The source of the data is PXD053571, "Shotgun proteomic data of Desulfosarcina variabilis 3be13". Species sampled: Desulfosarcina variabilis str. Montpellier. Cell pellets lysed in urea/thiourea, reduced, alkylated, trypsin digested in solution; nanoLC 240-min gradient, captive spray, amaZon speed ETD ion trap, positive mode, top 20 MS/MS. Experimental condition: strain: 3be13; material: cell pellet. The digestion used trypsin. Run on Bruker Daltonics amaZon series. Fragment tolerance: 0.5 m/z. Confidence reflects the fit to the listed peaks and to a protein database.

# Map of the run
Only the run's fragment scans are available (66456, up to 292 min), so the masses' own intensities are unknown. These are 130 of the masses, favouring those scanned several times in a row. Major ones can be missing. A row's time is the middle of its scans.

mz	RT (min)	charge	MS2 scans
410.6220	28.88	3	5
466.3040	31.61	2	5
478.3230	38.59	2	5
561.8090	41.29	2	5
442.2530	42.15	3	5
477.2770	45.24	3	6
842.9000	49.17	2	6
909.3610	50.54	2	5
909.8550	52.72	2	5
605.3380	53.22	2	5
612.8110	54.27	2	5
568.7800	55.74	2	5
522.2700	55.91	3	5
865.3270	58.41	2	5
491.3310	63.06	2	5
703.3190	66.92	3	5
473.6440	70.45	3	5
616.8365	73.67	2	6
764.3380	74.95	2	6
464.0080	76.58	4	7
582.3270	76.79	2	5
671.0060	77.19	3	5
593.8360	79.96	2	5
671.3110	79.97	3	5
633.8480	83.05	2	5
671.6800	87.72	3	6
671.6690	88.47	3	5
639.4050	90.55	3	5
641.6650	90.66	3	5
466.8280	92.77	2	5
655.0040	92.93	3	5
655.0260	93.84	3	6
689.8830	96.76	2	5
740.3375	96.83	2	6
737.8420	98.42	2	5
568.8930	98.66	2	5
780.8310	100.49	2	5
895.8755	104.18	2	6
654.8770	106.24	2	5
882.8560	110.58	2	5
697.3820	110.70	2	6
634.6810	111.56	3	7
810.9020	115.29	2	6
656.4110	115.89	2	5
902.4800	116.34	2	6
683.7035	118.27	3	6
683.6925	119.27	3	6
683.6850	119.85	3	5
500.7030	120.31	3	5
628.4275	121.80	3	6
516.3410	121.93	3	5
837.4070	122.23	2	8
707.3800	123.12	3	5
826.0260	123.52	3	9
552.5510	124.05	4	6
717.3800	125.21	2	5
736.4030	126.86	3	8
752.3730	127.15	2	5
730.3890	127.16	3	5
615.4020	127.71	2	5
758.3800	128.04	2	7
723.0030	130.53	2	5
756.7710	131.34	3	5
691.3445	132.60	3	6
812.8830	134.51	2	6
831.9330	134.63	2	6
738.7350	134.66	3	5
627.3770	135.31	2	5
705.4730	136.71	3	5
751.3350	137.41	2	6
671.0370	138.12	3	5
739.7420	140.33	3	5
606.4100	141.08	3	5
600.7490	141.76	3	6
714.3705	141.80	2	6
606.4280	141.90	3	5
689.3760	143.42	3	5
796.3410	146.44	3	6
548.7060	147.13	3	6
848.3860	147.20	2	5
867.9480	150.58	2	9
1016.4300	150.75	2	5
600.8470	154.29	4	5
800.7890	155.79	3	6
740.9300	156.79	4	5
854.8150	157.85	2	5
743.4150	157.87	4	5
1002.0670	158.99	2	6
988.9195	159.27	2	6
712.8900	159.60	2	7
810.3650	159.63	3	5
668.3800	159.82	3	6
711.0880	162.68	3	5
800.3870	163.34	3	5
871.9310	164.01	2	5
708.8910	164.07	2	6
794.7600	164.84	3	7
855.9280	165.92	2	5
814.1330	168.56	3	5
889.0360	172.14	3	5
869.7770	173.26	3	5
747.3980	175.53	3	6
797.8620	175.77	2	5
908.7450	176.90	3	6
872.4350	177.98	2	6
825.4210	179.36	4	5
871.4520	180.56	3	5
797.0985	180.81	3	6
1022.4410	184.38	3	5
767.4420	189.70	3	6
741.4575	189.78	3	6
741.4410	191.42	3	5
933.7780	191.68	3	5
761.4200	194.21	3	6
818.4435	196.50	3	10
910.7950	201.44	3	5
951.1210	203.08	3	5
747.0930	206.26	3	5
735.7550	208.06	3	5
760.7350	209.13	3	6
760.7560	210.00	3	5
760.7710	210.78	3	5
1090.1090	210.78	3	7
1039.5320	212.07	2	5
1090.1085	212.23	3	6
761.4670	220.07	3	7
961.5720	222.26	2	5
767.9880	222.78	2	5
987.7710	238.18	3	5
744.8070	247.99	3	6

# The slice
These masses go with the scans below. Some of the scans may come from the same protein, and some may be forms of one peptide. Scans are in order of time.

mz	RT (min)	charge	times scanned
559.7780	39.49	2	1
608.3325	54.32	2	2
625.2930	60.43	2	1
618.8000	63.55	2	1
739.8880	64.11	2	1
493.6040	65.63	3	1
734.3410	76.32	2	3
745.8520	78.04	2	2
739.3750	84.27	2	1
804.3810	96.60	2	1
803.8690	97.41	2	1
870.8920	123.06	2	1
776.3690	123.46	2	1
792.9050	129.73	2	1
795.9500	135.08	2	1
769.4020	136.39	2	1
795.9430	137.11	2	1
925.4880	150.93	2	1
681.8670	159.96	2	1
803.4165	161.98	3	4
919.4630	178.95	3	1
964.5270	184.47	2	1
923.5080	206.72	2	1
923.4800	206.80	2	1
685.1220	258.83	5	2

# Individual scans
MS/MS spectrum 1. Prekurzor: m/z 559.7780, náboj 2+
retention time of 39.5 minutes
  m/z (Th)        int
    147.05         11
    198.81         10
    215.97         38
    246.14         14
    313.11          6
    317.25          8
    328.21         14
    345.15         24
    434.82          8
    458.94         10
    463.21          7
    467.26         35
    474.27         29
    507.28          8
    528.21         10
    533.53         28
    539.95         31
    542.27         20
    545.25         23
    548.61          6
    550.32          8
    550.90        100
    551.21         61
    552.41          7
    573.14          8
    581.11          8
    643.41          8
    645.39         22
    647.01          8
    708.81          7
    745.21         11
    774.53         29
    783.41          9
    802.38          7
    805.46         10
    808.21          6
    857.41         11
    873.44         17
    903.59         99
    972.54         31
Assignments:
y1 +K 147.05
y2 +V 246.14
y6 645.39
y7 +E 774.53
y8 +E 903.59
b2 +SQ 215.97
b3 +E 345.15
b4 +E 474.27
b7 +TNL 802.38
b8 +A 873.44
b9 +V 972.54
b3-NH3 328.21
prec-H2O 2+ 550.90
Peptide call: SQEETNLAVK (almost certain)

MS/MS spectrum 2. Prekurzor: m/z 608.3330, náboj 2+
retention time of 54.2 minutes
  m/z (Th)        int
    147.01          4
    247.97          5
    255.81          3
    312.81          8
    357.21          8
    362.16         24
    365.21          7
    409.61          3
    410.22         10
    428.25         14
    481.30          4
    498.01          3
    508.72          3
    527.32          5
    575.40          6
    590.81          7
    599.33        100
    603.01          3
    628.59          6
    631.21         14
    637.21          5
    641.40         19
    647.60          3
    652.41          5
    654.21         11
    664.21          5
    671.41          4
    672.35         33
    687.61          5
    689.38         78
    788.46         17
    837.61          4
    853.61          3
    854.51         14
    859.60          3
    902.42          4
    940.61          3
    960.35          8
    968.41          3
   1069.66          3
Assignments:
y1 +K 147.01
y3 +NT 362.16
y5 +NV 575.40
y6 +N 689.38
y7 +V 788.46
y8 +A 859.60
b4 357.21
b5 +A 428.25
b6 +V 527.32
b7 +N 641.40
b9 +NV 854.51
b10 +N 968.41
b11 +T 1069.66
y6-H2O 671.41
y6-NH3 672.35
b5-H2O 410.22
a10 940.61
prec-H2O 2+ 599.33
Peptide call: GVVTAVNNVNTK (almost certain)

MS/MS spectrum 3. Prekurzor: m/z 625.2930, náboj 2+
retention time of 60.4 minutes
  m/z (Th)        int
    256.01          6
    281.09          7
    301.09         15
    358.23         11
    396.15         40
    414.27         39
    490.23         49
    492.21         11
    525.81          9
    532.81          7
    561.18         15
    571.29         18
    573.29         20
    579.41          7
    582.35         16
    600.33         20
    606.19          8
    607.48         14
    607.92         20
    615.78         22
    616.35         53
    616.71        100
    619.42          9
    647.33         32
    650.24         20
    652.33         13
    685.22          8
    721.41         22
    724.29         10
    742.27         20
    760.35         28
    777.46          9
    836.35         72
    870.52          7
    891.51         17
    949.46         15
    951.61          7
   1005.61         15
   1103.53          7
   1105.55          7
Assignments:
y4 490.23
y5 +C(+57.02) 650.24
y6 +A 721.41
y7 +D 836.35
y8 +L 949.46
y9 2+ +T 525.81
y10 2+ +A 561.18
b4 301.09
b5 +L 414.27
b7 +DA 600.33
b8 +C(+57.02) 760.35
b5-H2O 396.15
b7-H2O 582.35
b8-H2O 742.27
prec-H2O 2+ 616.71
Peptide call: GAATLDAC(+57.02)PMDK (almost certain)

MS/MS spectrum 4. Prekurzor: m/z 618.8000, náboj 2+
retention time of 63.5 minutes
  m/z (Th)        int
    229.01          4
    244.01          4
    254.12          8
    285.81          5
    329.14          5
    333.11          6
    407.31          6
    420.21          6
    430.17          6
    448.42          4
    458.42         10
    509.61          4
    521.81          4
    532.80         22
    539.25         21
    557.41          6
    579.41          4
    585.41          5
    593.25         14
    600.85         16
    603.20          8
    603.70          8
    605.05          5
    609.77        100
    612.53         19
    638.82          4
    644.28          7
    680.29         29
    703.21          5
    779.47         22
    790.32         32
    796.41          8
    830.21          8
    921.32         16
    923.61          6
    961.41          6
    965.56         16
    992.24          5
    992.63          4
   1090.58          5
Assignments:
y3 +MEK 407.31
y5 +DA 593.25
y6 +S 680.29
y7 +V 779.47
y9 +GE 965.56
y10 2+ +V 532.80
b4 329.14
b5 +E 458.42
b6 +V 557.41
b7 +S 644.28
b9 +DA 830.21
b10 +M 961.41
b11 +E 1090.58
b3-H2O 254.12
b6-H2O 539.25
a5 430.17
prec-H2O 2+ 609.77
Peptide call: ATVGEVSDAMEK (almost certain)

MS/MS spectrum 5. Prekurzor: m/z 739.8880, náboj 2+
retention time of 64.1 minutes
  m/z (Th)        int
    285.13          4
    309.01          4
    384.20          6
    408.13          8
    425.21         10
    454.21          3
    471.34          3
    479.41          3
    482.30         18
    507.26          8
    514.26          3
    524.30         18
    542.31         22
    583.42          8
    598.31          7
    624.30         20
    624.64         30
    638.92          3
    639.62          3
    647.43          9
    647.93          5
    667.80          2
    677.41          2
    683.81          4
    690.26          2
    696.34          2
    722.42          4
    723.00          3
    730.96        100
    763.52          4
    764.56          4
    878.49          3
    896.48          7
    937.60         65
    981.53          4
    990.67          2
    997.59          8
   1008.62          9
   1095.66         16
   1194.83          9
Assignments:
y4 482.30
y5 +T 583.42
y9 937.60
y10 +A 1008.62
y11 +S 1095.66
y12 +V 1194.83
y13 2+ +V 647.43
b3 +GQV 285.13
b4 +V 384.20
b5 +S 471.34
b6 +A 542.31
b10 896.48
b11 +T 997.59
y10-H2O 990.67
b5-NH3 454.21
b6-H2O 524.30
b10-H2O 878.49
a6 514.26
prec-H2O 2+ 730.96
Peptide call: GQVVSAPGSITPHTK (almost certain)

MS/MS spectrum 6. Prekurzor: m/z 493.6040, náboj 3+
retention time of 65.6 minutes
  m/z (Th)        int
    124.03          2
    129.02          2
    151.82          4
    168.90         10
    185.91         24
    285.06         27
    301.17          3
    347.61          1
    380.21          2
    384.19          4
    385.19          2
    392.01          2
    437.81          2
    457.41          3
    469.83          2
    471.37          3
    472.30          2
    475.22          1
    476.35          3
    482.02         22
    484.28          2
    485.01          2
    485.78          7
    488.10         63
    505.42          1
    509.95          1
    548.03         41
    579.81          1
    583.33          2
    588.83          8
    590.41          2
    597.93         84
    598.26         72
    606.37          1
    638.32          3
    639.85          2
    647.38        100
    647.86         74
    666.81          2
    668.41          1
Same neutral mass as scan 5, in a different charge state, but 2 min later. The peaks in common include scan 5's b3, b4, b5, y4 and y13 2+.
Assignments:
y4 482.02
y12 2+ 597.93
y13 2+ +V 647.38
b2 +GQ 185.91
b3 +V 285.06
b4 +V 384.19
b5 +S 471.37
y12-H2O 2+ 588.83
y13-H2O 2+ 638.32
b2-NH3 168.90
b12 2+ or y11 2+ 548.03
Peptide call: GQVVSAPGSITPHTK (almost certain)

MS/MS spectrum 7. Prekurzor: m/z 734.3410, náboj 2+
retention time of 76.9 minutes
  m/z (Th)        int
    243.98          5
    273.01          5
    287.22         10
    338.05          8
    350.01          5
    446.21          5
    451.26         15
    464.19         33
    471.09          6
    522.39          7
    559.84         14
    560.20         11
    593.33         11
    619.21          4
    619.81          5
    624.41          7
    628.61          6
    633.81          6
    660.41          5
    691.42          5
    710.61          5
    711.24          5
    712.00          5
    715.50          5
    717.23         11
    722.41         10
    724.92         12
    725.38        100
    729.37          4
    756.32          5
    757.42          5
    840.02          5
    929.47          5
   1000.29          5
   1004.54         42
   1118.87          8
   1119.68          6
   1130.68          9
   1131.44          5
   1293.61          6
Assignments:
y2 +YR 338.05
y3 +L 451.26
y4 +A 522.39
y5 +A 593.33
y6 +E 722.41
y9 +PGQ 1004.54
y10 2+ +N 559.84
y11 2+ +E 624.41
b3 +YGE 350.01
b4 +N 464.19
b11 1130.68
b12 +Y 1293.61
b4-H2O 446.21
b7-NH3 729.37
b9-NH3 929.47
prec-H2O 2+ 725.38
Peptide call: YGENPGQEAALYR (almost certain)

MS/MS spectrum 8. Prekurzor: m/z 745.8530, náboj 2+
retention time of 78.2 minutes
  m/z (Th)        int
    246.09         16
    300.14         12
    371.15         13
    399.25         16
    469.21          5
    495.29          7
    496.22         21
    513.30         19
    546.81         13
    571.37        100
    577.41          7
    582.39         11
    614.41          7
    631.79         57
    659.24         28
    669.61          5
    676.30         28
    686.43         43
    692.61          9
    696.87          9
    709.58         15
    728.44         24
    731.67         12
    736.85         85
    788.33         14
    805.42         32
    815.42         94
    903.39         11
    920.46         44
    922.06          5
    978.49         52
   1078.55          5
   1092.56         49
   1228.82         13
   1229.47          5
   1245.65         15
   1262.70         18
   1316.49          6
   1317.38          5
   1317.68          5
Assignments:
y2 +AR 246.09
y5 +PEV 571.37
y6 +D 686.43
y7 +E 815.42
y8 +Y 978.49
y9 +N 1092.56
y9 2+ 546.81
y11 +AV 1262.70
y11 2+ 631.79
b3 +VEA 300.14
b4 +V 399.25
b5 +N 513.30
b6 +Y 676.30
b7 +E 805.42
b8 +D 920.46
b11 +PEV 1245.65
b12 +A 1316.49
b5-H2O 495.29
b5-NH3 496.22
b7-NH3 788.33
b8-NH3 903.39
a4 371.15
prec-H2O 2+ 736.85
b12 isotope 1317.38
Peptide call: VEAVNYEDPEVAR (almost certain)

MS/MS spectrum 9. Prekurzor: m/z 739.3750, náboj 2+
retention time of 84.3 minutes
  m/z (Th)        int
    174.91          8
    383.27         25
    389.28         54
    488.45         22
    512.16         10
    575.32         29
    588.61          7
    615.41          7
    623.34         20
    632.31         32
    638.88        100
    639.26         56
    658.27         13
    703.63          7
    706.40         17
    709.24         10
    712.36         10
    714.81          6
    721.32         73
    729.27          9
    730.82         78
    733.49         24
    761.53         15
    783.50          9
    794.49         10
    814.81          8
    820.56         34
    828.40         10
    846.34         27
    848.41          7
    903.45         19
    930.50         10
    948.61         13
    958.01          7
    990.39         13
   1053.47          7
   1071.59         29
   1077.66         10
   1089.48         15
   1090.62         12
Assignments:
y3 +TLR 389.28
y4 +V 488.45
y5 +S 575.32
y6 +G 632.31
y7 +T 733.49
y8 +S 820.56
y9 +Q 948.61
y10 +E 1077.66
b6 658.27
b8 +ST 846.34
b9 +G 903.45
b10 +S 990.39
b11 +V 1089.48
y6-NH3 615.41
y9-H2O 930.50
y12-H2O 2+ 623.34
b4-H2O 383.27
b5-H2O 512.16
b8-H2O 828.40
b11-H2O 1071.59
b11 isotope 1090.62
Peptide call: DVSVEQSTGSVTLR (almost certain)

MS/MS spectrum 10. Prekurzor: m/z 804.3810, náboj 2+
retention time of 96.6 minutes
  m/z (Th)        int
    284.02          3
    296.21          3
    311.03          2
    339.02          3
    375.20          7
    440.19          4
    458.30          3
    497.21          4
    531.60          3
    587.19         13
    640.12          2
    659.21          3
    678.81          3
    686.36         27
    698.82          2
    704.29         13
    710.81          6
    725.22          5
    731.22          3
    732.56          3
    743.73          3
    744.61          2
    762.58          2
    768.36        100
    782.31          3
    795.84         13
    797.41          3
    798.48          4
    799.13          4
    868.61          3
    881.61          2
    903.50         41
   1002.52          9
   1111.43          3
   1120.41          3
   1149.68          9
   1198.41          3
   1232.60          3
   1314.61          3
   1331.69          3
Assignments:
y3 +VEK 375.20
y6 +EDL 732.56
y8 +GN 903.50
y9 +V 1002.52
y10 +F 1149.68
b5 458.30
b7 +FV 704.29
b12 1232.60
b5-H2O 440.19
b6-H2O 587.19
b7-H2O 686.36
b13-NH3 1314.61
prec-NH3 2+ 795.84
Peptide call: EAGAEFVGNEDLVEK with an M+1 precursor (almost certain)

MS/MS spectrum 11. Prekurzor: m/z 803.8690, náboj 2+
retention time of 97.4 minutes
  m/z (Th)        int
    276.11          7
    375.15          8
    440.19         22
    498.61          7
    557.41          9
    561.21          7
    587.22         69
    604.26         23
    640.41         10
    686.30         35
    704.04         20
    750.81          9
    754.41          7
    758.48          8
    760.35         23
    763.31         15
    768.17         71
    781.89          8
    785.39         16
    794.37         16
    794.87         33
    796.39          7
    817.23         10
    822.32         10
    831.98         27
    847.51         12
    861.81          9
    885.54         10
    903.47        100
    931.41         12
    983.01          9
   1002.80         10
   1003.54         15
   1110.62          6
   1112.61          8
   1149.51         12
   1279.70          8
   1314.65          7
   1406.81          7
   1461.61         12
Assignments:
y2 +EK 276.11
y3 +V 375.15
y8 903.47
y10 +FV 1149.51
y13 +GAE 1406.81
y13 2+ 704.04
y8-H2O 885.54
b5-H2O 440.19
b6-H2O 587.22
b7-H2O 686.30
b13-NH3 1314.65
prec-H2O 2+ 794.87
Peptide call: EAGAEFVGNEDLVEK (highly likely)

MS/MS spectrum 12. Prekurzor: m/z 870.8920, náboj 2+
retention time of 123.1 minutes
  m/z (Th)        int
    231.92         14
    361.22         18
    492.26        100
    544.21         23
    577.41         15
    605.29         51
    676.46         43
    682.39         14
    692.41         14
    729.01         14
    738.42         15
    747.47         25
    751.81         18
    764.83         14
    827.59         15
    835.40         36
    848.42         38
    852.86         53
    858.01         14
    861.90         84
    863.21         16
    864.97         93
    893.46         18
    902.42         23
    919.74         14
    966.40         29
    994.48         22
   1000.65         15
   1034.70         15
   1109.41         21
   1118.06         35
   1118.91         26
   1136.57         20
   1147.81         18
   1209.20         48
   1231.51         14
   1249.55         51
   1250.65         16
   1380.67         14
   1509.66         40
Assignments:
y3 +EGR 361.22
y4 +M 492.26
y5 +I 605.29
y6 +A 676.46
y10 1034.70
b11 1136.57
b12 +I 1249.55
b13 +M 1380.67
b14 +E 1509.66
b12-H2O 1231.51
prec-H2O 2+ 861.90
b12 isotope 1250.65
Peptide call: VFDSEEAASEAIMEGR (highly likely)

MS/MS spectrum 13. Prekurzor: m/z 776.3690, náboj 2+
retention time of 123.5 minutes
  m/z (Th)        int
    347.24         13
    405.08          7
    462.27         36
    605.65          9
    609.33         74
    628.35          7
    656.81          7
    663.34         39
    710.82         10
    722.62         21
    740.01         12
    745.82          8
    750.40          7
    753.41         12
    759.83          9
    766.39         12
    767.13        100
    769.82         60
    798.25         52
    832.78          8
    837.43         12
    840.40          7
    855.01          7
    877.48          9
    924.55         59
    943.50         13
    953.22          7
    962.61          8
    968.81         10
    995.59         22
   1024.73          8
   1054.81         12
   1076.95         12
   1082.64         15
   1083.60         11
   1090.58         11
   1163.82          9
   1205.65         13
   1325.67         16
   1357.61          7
Assignments:
y3 +TAR 347.24
y4 +D 462.27
y5 +F 609.33
y6 +I 722.62
y7 +D 837.43
y8 +S 924.55
y9 +A 995.59
y10 +S 1082.64
y12 +DQ 1325.67
y12 2+ 663.34
b6 628.35
b9 +SDI 943.50
b10 +F 1090.58
b11 +D 1205.65
prec-H2O 2+ 767.13
y10 isotope 1083.60
Peptide call: LLDQSASDIFDTAR (almost certain)

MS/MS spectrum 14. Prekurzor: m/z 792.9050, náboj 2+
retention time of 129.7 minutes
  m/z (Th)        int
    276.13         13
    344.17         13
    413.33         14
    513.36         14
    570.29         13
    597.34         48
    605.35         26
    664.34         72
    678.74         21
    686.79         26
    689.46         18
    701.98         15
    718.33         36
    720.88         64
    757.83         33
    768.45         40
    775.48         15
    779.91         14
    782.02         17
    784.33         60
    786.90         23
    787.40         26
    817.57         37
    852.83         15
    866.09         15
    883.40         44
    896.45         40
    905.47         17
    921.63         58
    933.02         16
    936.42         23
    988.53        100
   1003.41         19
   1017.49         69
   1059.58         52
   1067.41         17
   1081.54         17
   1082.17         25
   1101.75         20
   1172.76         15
Assignments:
y2 +TR 276.13
y5 +DTL 605.35
y6 +Y 768.45
y7 +Q 896.45
y8 +Y 1059.58
y9 +L 1172.76
b4 413.33
b6 +LY 689.46
b7 +Q 817.57
prec-H2O 2+ 784.33
Peptide call: LVEALYQYDTLTR (almost certain)

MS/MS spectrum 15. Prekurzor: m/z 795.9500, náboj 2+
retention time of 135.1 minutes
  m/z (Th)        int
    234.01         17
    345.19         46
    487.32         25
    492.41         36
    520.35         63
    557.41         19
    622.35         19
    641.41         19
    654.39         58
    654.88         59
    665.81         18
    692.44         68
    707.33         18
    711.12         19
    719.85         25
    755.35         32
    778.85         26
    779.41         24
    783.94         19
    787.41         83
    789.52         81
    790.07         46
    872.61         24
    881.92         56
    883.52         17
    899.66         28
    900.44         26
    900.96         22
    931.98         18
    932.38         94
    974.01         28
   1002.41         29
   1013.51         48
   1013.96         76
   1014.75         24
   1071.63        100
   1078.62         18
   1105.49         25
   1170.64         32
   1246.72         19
Assignments:
y3 +GIR 345.19
y5 +IV 557.41
y8 +NVE 899.66
y10 +GD 1071.63
y11 +V 1170.64
y12 2+ +H 654.39
y13 2+ +I 711.12
b5 520.35
b7 +GD 692.44
b12 1246.72
a5 492.41
prec-H2O 2+ 787.41
Peptide call: GIIHVGDNVEIVGIR (almost certain)

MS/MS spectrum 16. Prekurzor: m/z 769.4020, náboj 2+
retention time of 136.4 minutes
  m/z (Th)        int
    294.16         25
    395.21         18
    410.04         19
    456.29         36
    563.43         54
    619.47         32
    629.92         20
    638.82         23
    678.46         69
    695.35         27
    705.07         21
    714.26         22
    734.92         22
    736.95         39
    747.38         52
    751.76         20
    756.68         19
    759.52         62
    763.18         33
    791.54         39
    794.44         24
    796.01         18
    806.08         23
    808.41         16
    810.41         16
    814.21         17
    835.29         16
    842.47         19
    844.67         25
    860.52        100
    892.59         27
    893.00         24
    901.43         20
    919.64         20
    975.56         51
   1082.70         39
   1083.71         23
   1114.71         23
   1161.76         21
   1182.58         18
Assignments:
y2 +FK 294.16
y3 +T 395.21
y5 +PA 563.43
y6 +D 678.46
y7 +I 791.54
y8 +Q 919.64
y9 +Y 1082.70
b5 456.29
b6 +Y 619.47
b7 +Q 747.38
b8 +I 860.52
b9 +D 975.56
b8-H2O 842.47
y9 isotope 1083.71
Peptide call: AGDVLYQIDPATFK (almost certain)

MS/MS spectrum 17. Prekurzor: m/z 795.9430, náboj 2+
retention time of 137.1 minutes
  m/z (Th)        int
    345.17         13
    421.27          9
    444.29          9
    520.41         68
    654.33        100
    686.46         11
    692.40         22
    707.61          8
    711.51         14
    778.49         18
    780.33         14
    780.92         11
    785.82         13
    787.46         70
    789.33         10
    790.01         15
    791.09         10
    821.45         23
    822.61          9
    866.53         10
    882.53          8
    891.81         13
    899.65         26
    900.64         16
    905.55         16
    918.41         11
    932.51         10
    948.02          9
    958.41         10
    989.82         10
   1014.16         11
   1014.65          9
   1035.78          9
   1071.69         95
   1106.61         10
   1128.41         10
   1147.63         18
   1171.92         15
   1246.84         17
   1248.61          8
The same precursor as scan 15, but 2 min later. Shared peaks include that scan's b5, b7, b12, y3, y8, y10 and y12 2+.
Assignments:
y3 +GIR 345.17
y4 +V 444.29
y6 +EI 686.46
y8 +NV 899.65
y9 +D 1014.65
y10 +G 1071.69
y12 2+ +HV 654.33
b4 421.27
b5 +V 520.41
b7 +GD 692.40
b9 +NV 905.55
b11 +EI 1147.63
b12 +V 1246.84
y8-NH3 882.53
b8-NH3 789.33
y8 isotope 900.64
Peptide call: GIIHVGDNVEIVGIR (almost certain)

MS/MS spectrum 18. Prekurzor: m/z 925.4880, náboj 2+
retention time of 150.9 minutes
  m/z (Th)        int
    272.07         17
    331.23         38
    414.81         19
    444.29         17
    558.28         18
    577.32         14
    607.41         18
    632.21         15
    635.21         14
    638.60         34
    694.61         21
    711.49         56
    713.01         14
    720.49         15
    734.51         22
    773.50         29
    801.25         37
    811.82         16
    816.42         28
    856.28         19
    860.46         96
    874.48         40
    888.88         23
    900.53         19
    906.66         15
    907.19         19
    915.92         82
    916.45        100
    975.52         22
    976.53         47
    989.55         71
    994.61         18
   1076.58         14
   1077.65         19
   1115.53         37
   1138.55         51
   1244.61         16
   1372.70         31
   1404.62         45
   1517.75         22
Assignments:
y5 577.32
y7 +PV 773.50
y8 +S 860.46
y9 +D 975.52
y10 +Y 1138.55
b7 711.49
b8 +Y 874.48
b9 +D 989.55
b10 +S 1076.58
y14-NH3 1517.75
prec-H2O 2+ 916.45
Peptide call: ADQVALIYDSPVTDTIK with an M+1 precursor (about even) or GDQLALIYDSPVTDTIK with an M+1 precursor (less likely)
More than one peptide fits the precursor and some of the fragments.

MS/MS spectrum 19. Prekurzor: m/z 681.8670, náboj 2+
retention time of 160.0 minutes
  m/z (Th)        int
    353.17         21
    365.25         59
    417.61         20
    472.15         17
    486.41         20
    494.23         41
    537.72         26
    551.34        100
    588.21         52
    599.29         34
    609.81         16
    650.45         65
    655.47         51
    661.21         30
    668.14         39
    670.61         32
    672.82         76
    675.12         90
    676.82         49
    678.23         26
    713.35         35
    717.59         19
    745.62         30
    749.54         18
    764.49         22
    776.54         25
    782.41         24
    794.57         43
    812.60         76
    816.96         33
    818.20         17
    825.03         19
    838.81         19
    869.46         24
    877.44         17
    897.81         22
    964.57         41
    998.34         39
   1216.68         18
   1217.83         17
Assignments:
y3 +FAK 365.25
y4 +E 494.23
y5 +G 551.34
y6 +V 650.45
y7 +V 749.54
y8 +Q 877.44
y9 +S 964.57
b5 486.41
b7 +QV 713.35
b8 +V 812.60
b9 +G 869.46
b12 +EFA 1216.68
b8-H2O 794.57
prec-H2O 2+ 672.82
b12 isotope 1217.83
Peptide call: ADLVSQVVGEFAK (almost certain)

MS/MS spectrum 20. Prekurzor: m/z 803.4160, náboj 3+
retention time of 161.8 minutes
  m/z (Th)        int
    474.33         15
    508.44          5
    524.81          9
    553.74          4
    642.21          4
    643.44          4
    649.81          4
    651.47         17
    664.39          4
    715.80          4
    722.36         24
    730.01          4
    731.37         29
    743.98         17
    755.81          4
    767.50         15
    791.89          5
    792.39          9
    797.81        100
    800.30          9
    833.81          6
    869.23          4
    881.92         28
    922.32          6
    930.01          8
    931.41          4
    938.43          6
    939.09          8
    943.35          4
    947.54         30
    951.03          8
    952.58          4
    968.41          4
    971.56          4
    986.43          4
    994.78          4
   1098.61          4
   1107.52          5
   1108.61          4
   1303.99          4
Assignments:
y3 +FWR 508.44
y5 +GV 664.39
y8 +PDA 947.54
y8 2+ 474.33
y9 2+ +T 524.81
y12 2+ +PVG 651.47
y14 2+ +GK 743.98
y16 2+ +FE 881.92
y17 2+ +L 938.43
b8 922.32
b10 +GK 1107.52
b19 2+ 951.03
b14-H2O 2+ 722.36
b14 2+ or y20 3+ 731.37
prec-H2O 3+ 797.81
b10 isotope 1108.61
Peptide call: GC(+57.02)TTILFEGKPVGTPDAGVFWR (almost certain)

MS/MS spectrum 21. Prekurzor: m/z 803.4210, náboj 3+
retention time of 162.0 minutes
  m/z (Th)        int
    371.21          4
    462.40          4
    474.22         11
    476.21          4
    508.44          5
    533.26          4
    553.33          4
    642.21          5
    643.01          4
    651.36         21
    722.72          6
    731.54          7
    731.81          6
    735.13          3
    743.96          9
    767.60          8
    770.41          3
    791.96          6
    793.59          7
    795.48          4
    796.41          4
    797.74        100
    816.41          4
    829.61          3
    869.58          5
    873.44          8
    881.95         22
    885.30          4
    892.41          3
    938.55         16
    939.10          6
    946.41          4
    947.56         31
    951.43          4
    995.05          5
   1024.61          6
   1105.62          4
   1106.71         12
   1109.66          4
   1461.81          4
The same precursor as scan 20 and at about the same time. The peaks in common include scan 20's y3, y8, y8 2+, y12 2+, y14 2+, y16 2+ and y17 2+.
Assignments:
y3 +FWR 508.44
y8 947.56
y8 2+ 474.22
y10 +GT 1105.62
y10 2+ 553.33
y12 2+ +PV 651.36
y14 2+ +GK 743.96
y16 2+ +FE 881.95
y17 2+ +L 938.55
y18 2+ +I 995.05
b5 533.26
b7 +LF 793.59
b14 1461.81
b20 2+ 1024.61
prec-H2O 3+ 797.74
Peptide call: GC(+57.02)TTILFEGKPVGTPDAGVFWR (almost certain)

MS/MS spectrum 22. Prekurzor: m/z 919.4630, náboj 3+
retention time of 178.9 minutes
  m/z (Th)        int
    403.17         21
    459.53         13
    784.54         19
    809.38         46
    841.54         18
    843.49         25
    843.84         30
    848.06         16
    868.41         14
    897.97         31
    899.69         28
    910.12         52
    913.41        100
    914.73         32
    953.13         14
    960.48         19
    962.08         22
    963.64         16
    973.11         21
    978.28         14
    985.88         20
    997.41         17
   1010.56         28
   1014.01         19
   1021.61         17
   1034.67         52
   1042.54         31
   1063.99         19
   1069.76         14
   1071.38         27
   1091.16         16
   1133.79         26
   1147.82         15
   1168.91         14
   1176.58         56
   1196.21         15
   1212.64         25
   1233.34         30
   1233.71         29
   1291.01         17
Assignments:
y3 +IDR 403.17
y8 960.48
y14 2+ 843.84
y16 2+ +ER 985.88
y17 2+ +I 1042.54
b7 784.54
b8 +E 913.41
b14 2+ 841.54
b15 2+ +I 897.97
b16 2+ +Q 962.08
b20 2+ 1176.58
b21 2+ +I 1233.34
b22 2+ +D 1291.01
b16-H2O 2+ 953.13
Peptide call: DLDDLVIERPC(+57.02)LEIIQNSEVIDR with an M+2 precursor (almost certain)

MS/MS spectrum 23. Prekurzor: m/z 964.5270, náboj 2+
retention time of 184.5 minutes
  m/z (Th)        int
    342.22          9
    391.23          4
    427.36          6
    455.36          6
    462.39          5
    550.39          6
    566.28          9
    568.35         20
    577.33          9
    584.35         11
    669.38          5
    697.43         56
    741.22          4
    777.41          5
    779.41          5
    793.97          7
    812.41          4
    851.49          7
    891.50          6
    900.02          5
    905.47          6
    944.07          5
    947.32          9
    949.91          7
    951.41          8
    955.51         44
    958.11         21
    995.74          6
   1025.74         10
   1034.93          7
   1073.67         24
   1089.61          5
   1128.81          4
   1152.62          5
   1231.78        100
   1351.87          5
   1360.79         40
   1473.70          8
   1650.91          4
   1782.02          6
Assignments:
y3 +LMK 391.23
y4 +A 462.39
y5 +D 577.33
y7 +TV 777.41
y8 +Q 905.47
y11 +PTQ 1231.78
y12 +E 1360.79
y13 +L 1473.70
y14 2+ +I 793.97
y15 2+ +D 851.49
b3 +LLD 342.22
b4 +I 455.36
b5 +L 568.35
b6 +E 697.43
b12 1351.87
b15 +DAL 1650.91
b16 +M 1782.02
b5-H2O 550.39
a4 427.36
a6 669.38
prec-H2O 2+ 955.51
Peptide call: LLDILEPTQQTVDALMK (almost certain)

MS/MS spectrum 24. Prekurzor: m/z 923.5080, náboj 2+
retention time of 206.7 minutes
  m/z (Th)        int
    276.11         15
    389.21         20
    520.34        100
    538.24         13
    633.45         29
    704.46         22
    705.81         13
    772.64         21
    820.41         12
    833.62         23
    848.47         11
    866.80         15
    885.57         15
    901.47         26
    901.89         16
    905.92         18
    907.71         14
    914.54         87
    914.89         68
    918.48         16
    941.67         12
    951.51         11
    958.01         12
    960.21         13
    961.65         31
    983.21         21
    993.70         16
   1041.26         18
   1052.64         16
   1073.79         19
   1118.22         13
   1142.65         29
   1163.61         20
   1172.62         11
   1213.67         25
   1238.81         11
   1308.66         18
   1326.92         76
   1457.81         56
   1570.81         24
Assignments:
y2 +TR 276.11
y3 +L 389.21
y4 +M 520.34
y5 +I 633.45
y6 +A 704.46
y7 +E 833.62
y8 +Q 961.65
b7 772.64
b8 +L 885.57
b10 +QE 1142.65
b11 +A 1213.67
b12 +I 1326.92
b13 +M 1457.81
b14 +L 1570.81
b12-H2O 1308.66
b5-H2O or y9 2+ 538.24
prec-H2O 2+ 914.54
Peptide call: IDLITSELQEAIMLTR (almost certain)

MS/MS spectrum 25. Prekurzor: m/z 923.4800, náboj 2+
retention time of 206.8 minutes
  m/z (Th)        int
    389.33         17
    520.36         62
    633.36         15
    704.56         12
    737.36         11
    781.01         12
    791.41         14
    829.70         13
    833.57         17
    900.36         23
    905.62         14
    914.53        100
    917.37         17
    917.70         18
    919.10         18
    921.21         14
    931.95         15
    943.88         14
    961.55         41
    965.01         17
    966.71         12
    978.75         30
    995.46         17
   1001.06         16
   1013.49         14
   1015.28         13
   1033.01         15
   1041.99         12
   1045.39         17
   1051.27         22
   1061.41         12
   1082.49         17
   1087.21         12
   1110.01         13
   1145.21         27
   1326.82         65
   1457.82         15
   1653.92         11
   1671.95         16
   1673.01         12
Same precursor as scan 24 and at about the same time. Recurring here: that scan's b12, b13, y3, y4, y5, y6, y7 and y8.
Assignments:
y3 +LTR 389.33
y4 +M 520.36
y5 +I 633.36
y6 +A 704.56
y7 +E 833.57
y8 +Q 961.55
b9 1013.49
b12 +EAI 1326.82
b13 +M 1457.82
b15 +LT 1671.95
b15-H2O 1653.92
prec-H2O 2+ 914.53
b15 isotope 1673.01
Peptide call: IDLITSELQEAIMLTR (highly likely)

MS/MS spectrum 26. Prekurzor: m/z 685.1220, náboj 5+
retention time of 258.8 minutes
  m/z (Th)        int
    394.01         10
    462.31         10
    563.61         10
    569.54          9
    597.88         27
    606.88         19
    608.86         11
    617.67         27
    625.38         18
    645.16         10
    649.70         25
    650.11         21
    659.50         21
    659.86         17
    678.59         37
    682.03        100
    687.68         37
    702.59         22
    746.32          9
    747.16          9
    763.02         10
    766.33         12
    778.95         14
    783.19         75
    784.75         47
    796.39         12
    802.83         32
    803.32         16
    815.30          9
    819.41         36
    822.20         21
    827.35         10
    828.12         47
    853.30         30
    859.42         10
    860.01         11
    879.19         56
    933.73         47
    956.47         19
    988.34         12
Assignments:
y3 +TWR 462.31
y4 +Y 625.38
y7 +PAY 956.47
y12 2+ 802.83
y16 3+ 702.59
y19 3+ +EFT 828.12
b6 827.35
b9 2+ +LEF 608.86
b10 2+ +T 659.50
b12 2+ +HH 796.39
b13 2+ +L 853.30
b14 3+ +I 606.88
b15 3+ +D 645.16
b18 3+ +DFR 784.75
b21 3+ +DPA 879.19
y6 or y13 2+ 859.42
Peptide call: FFDKC(+57.02)ELEFTHHLIDDFRDPAYYTWR (almost certain)

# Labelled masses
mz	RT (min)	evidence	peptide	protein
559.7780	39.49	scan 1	SQEETNLAVK	poR
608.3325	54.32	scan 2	GVVTAVNNVNTK	eno
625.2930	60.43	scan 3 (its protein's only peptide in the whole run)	GAATLDAC(+57.02)PMDK	MBL fold metallo-hydrolase (A0A5K7ZYF4) (rests on one peptide)
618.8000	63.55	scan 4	ATVGEVSDAMEK	methylmalonyl-CoA mutase (A0A5K7ZCX0)
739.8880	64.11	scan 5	GQVVSAPGSITPHTK	Elongation factor Tu (A0A5K7ZFM5)
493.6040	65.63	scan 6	GQVVSAPGSITPHTK	Elongation factor Tu (A0A5K7ZFM5)
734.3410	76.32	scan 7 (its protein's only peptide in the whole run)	YGENPGQEAALYR	Phosphoribosylaminoimidazolecarboxamide formyltransferase (A0A5K7ZRY3) (rests on one peptide)
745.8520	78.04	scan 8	VEAVNYEDPEVAR	Transcription termination factor Rho (A0A5K8A2K6)
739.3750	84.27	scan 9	DVSVEQSTGSVTLR	MexX family efflux pump subunit (A0A5K7Z9W4)
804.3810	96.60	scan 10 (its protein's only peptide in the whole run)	EAGAEFVGNEDLVEK with an M+1 precursor	rplA (rests on one peptide)
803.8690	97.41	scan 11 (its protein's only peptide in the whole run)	EAGAEFVGNEDLVEK	rplA (rests on one peptide)
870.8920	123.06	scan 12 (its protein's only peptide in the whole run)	VFDSEEAASEAIMEGR	ilvD (rests on one peptide)
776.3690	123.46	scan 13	LLDQSASDIFDTAR	rpsJ
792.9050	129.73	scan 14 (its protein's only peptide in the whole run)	LVEALYQYDTLTR	ATPase (A0A5K7Z5X6) (rests on one peptide)
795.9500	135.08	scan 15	GIIHVGDNVEIVGIR	Elongation factor Tu (A0A5K7ZFM5)
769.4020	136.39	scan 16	AGDVLYQIDPATFK	MexX family efflux pump subunit (A0A5K7Z9W4)
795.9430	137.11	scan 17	GIIHVGDNVEIVGIR	Elongation factor Tu (A0A5K7ZFM5)
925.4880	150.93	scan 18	ADQVALIYDSPVTDTIK with an M+1 precursor (uncertain)	-
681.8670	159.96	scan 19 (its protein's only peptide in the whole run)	ADLVSQVVGEFAK	glyS (rests on one peptide)
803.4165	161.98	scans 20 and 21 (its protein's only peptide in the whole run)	GC(+57.02)TTILFEGKPVGTPDAGVFWR	Propionyl-CoA synthetase (A0A5K7ZUI3) (rests on one peptide)
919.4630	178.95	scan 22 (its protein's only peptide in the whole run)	DLDDLVIERPC(+57.02)LEIIQNSEVIDR with an M+2 precursor	Aspartate/glutamate/uridylate kinase domain-containing protein (A0A5K7ZUK2) (rests on one peptide)
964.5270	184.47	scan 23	LLDILEPTQQTVDALMK	rpsJ
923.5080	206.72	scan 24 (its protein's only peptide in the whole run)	IDLITSELQEAIMLTR	histidine kinase (A0A5K7ZJV8) (rests on one peptide)
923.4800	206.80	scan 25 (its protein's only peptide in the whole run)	IDLITSELQEAIMLTR	histidine kinase (A0A5K7ZJV8) (rests on one peptide)
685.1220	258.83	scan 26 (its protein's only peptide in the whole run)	FFDKC(+57.02)ELEFTHHLIDDFRDPAYYTWR	dsvB (rests on one peptide)

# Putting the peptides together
- Scans 5, 6, 15 and 17: 2 peptides of Elongation factor Tu (tuf_2, A0A5K7ZFM5, Desulfosarcina widdelii). These scans cover residues 238-252 and 293-307 of its 397 residues.
- Scans 9 and 16: 2 peptides of MexX family efflux pump subunit (DSCW_26710, A0A5K7Z9W4, Desulfosarcina widdelii). These scans cover residues 94-107 and 270-283 of its 396 residues.
- Scans 13 and 23: 2 peptides of Small ribosomal subunit protein uS10 (rpsJ, A0A5K7Z8V8, Desulfosarcina widdelii). These scans cover residues 18-31 and 74-90 of its 103 residues.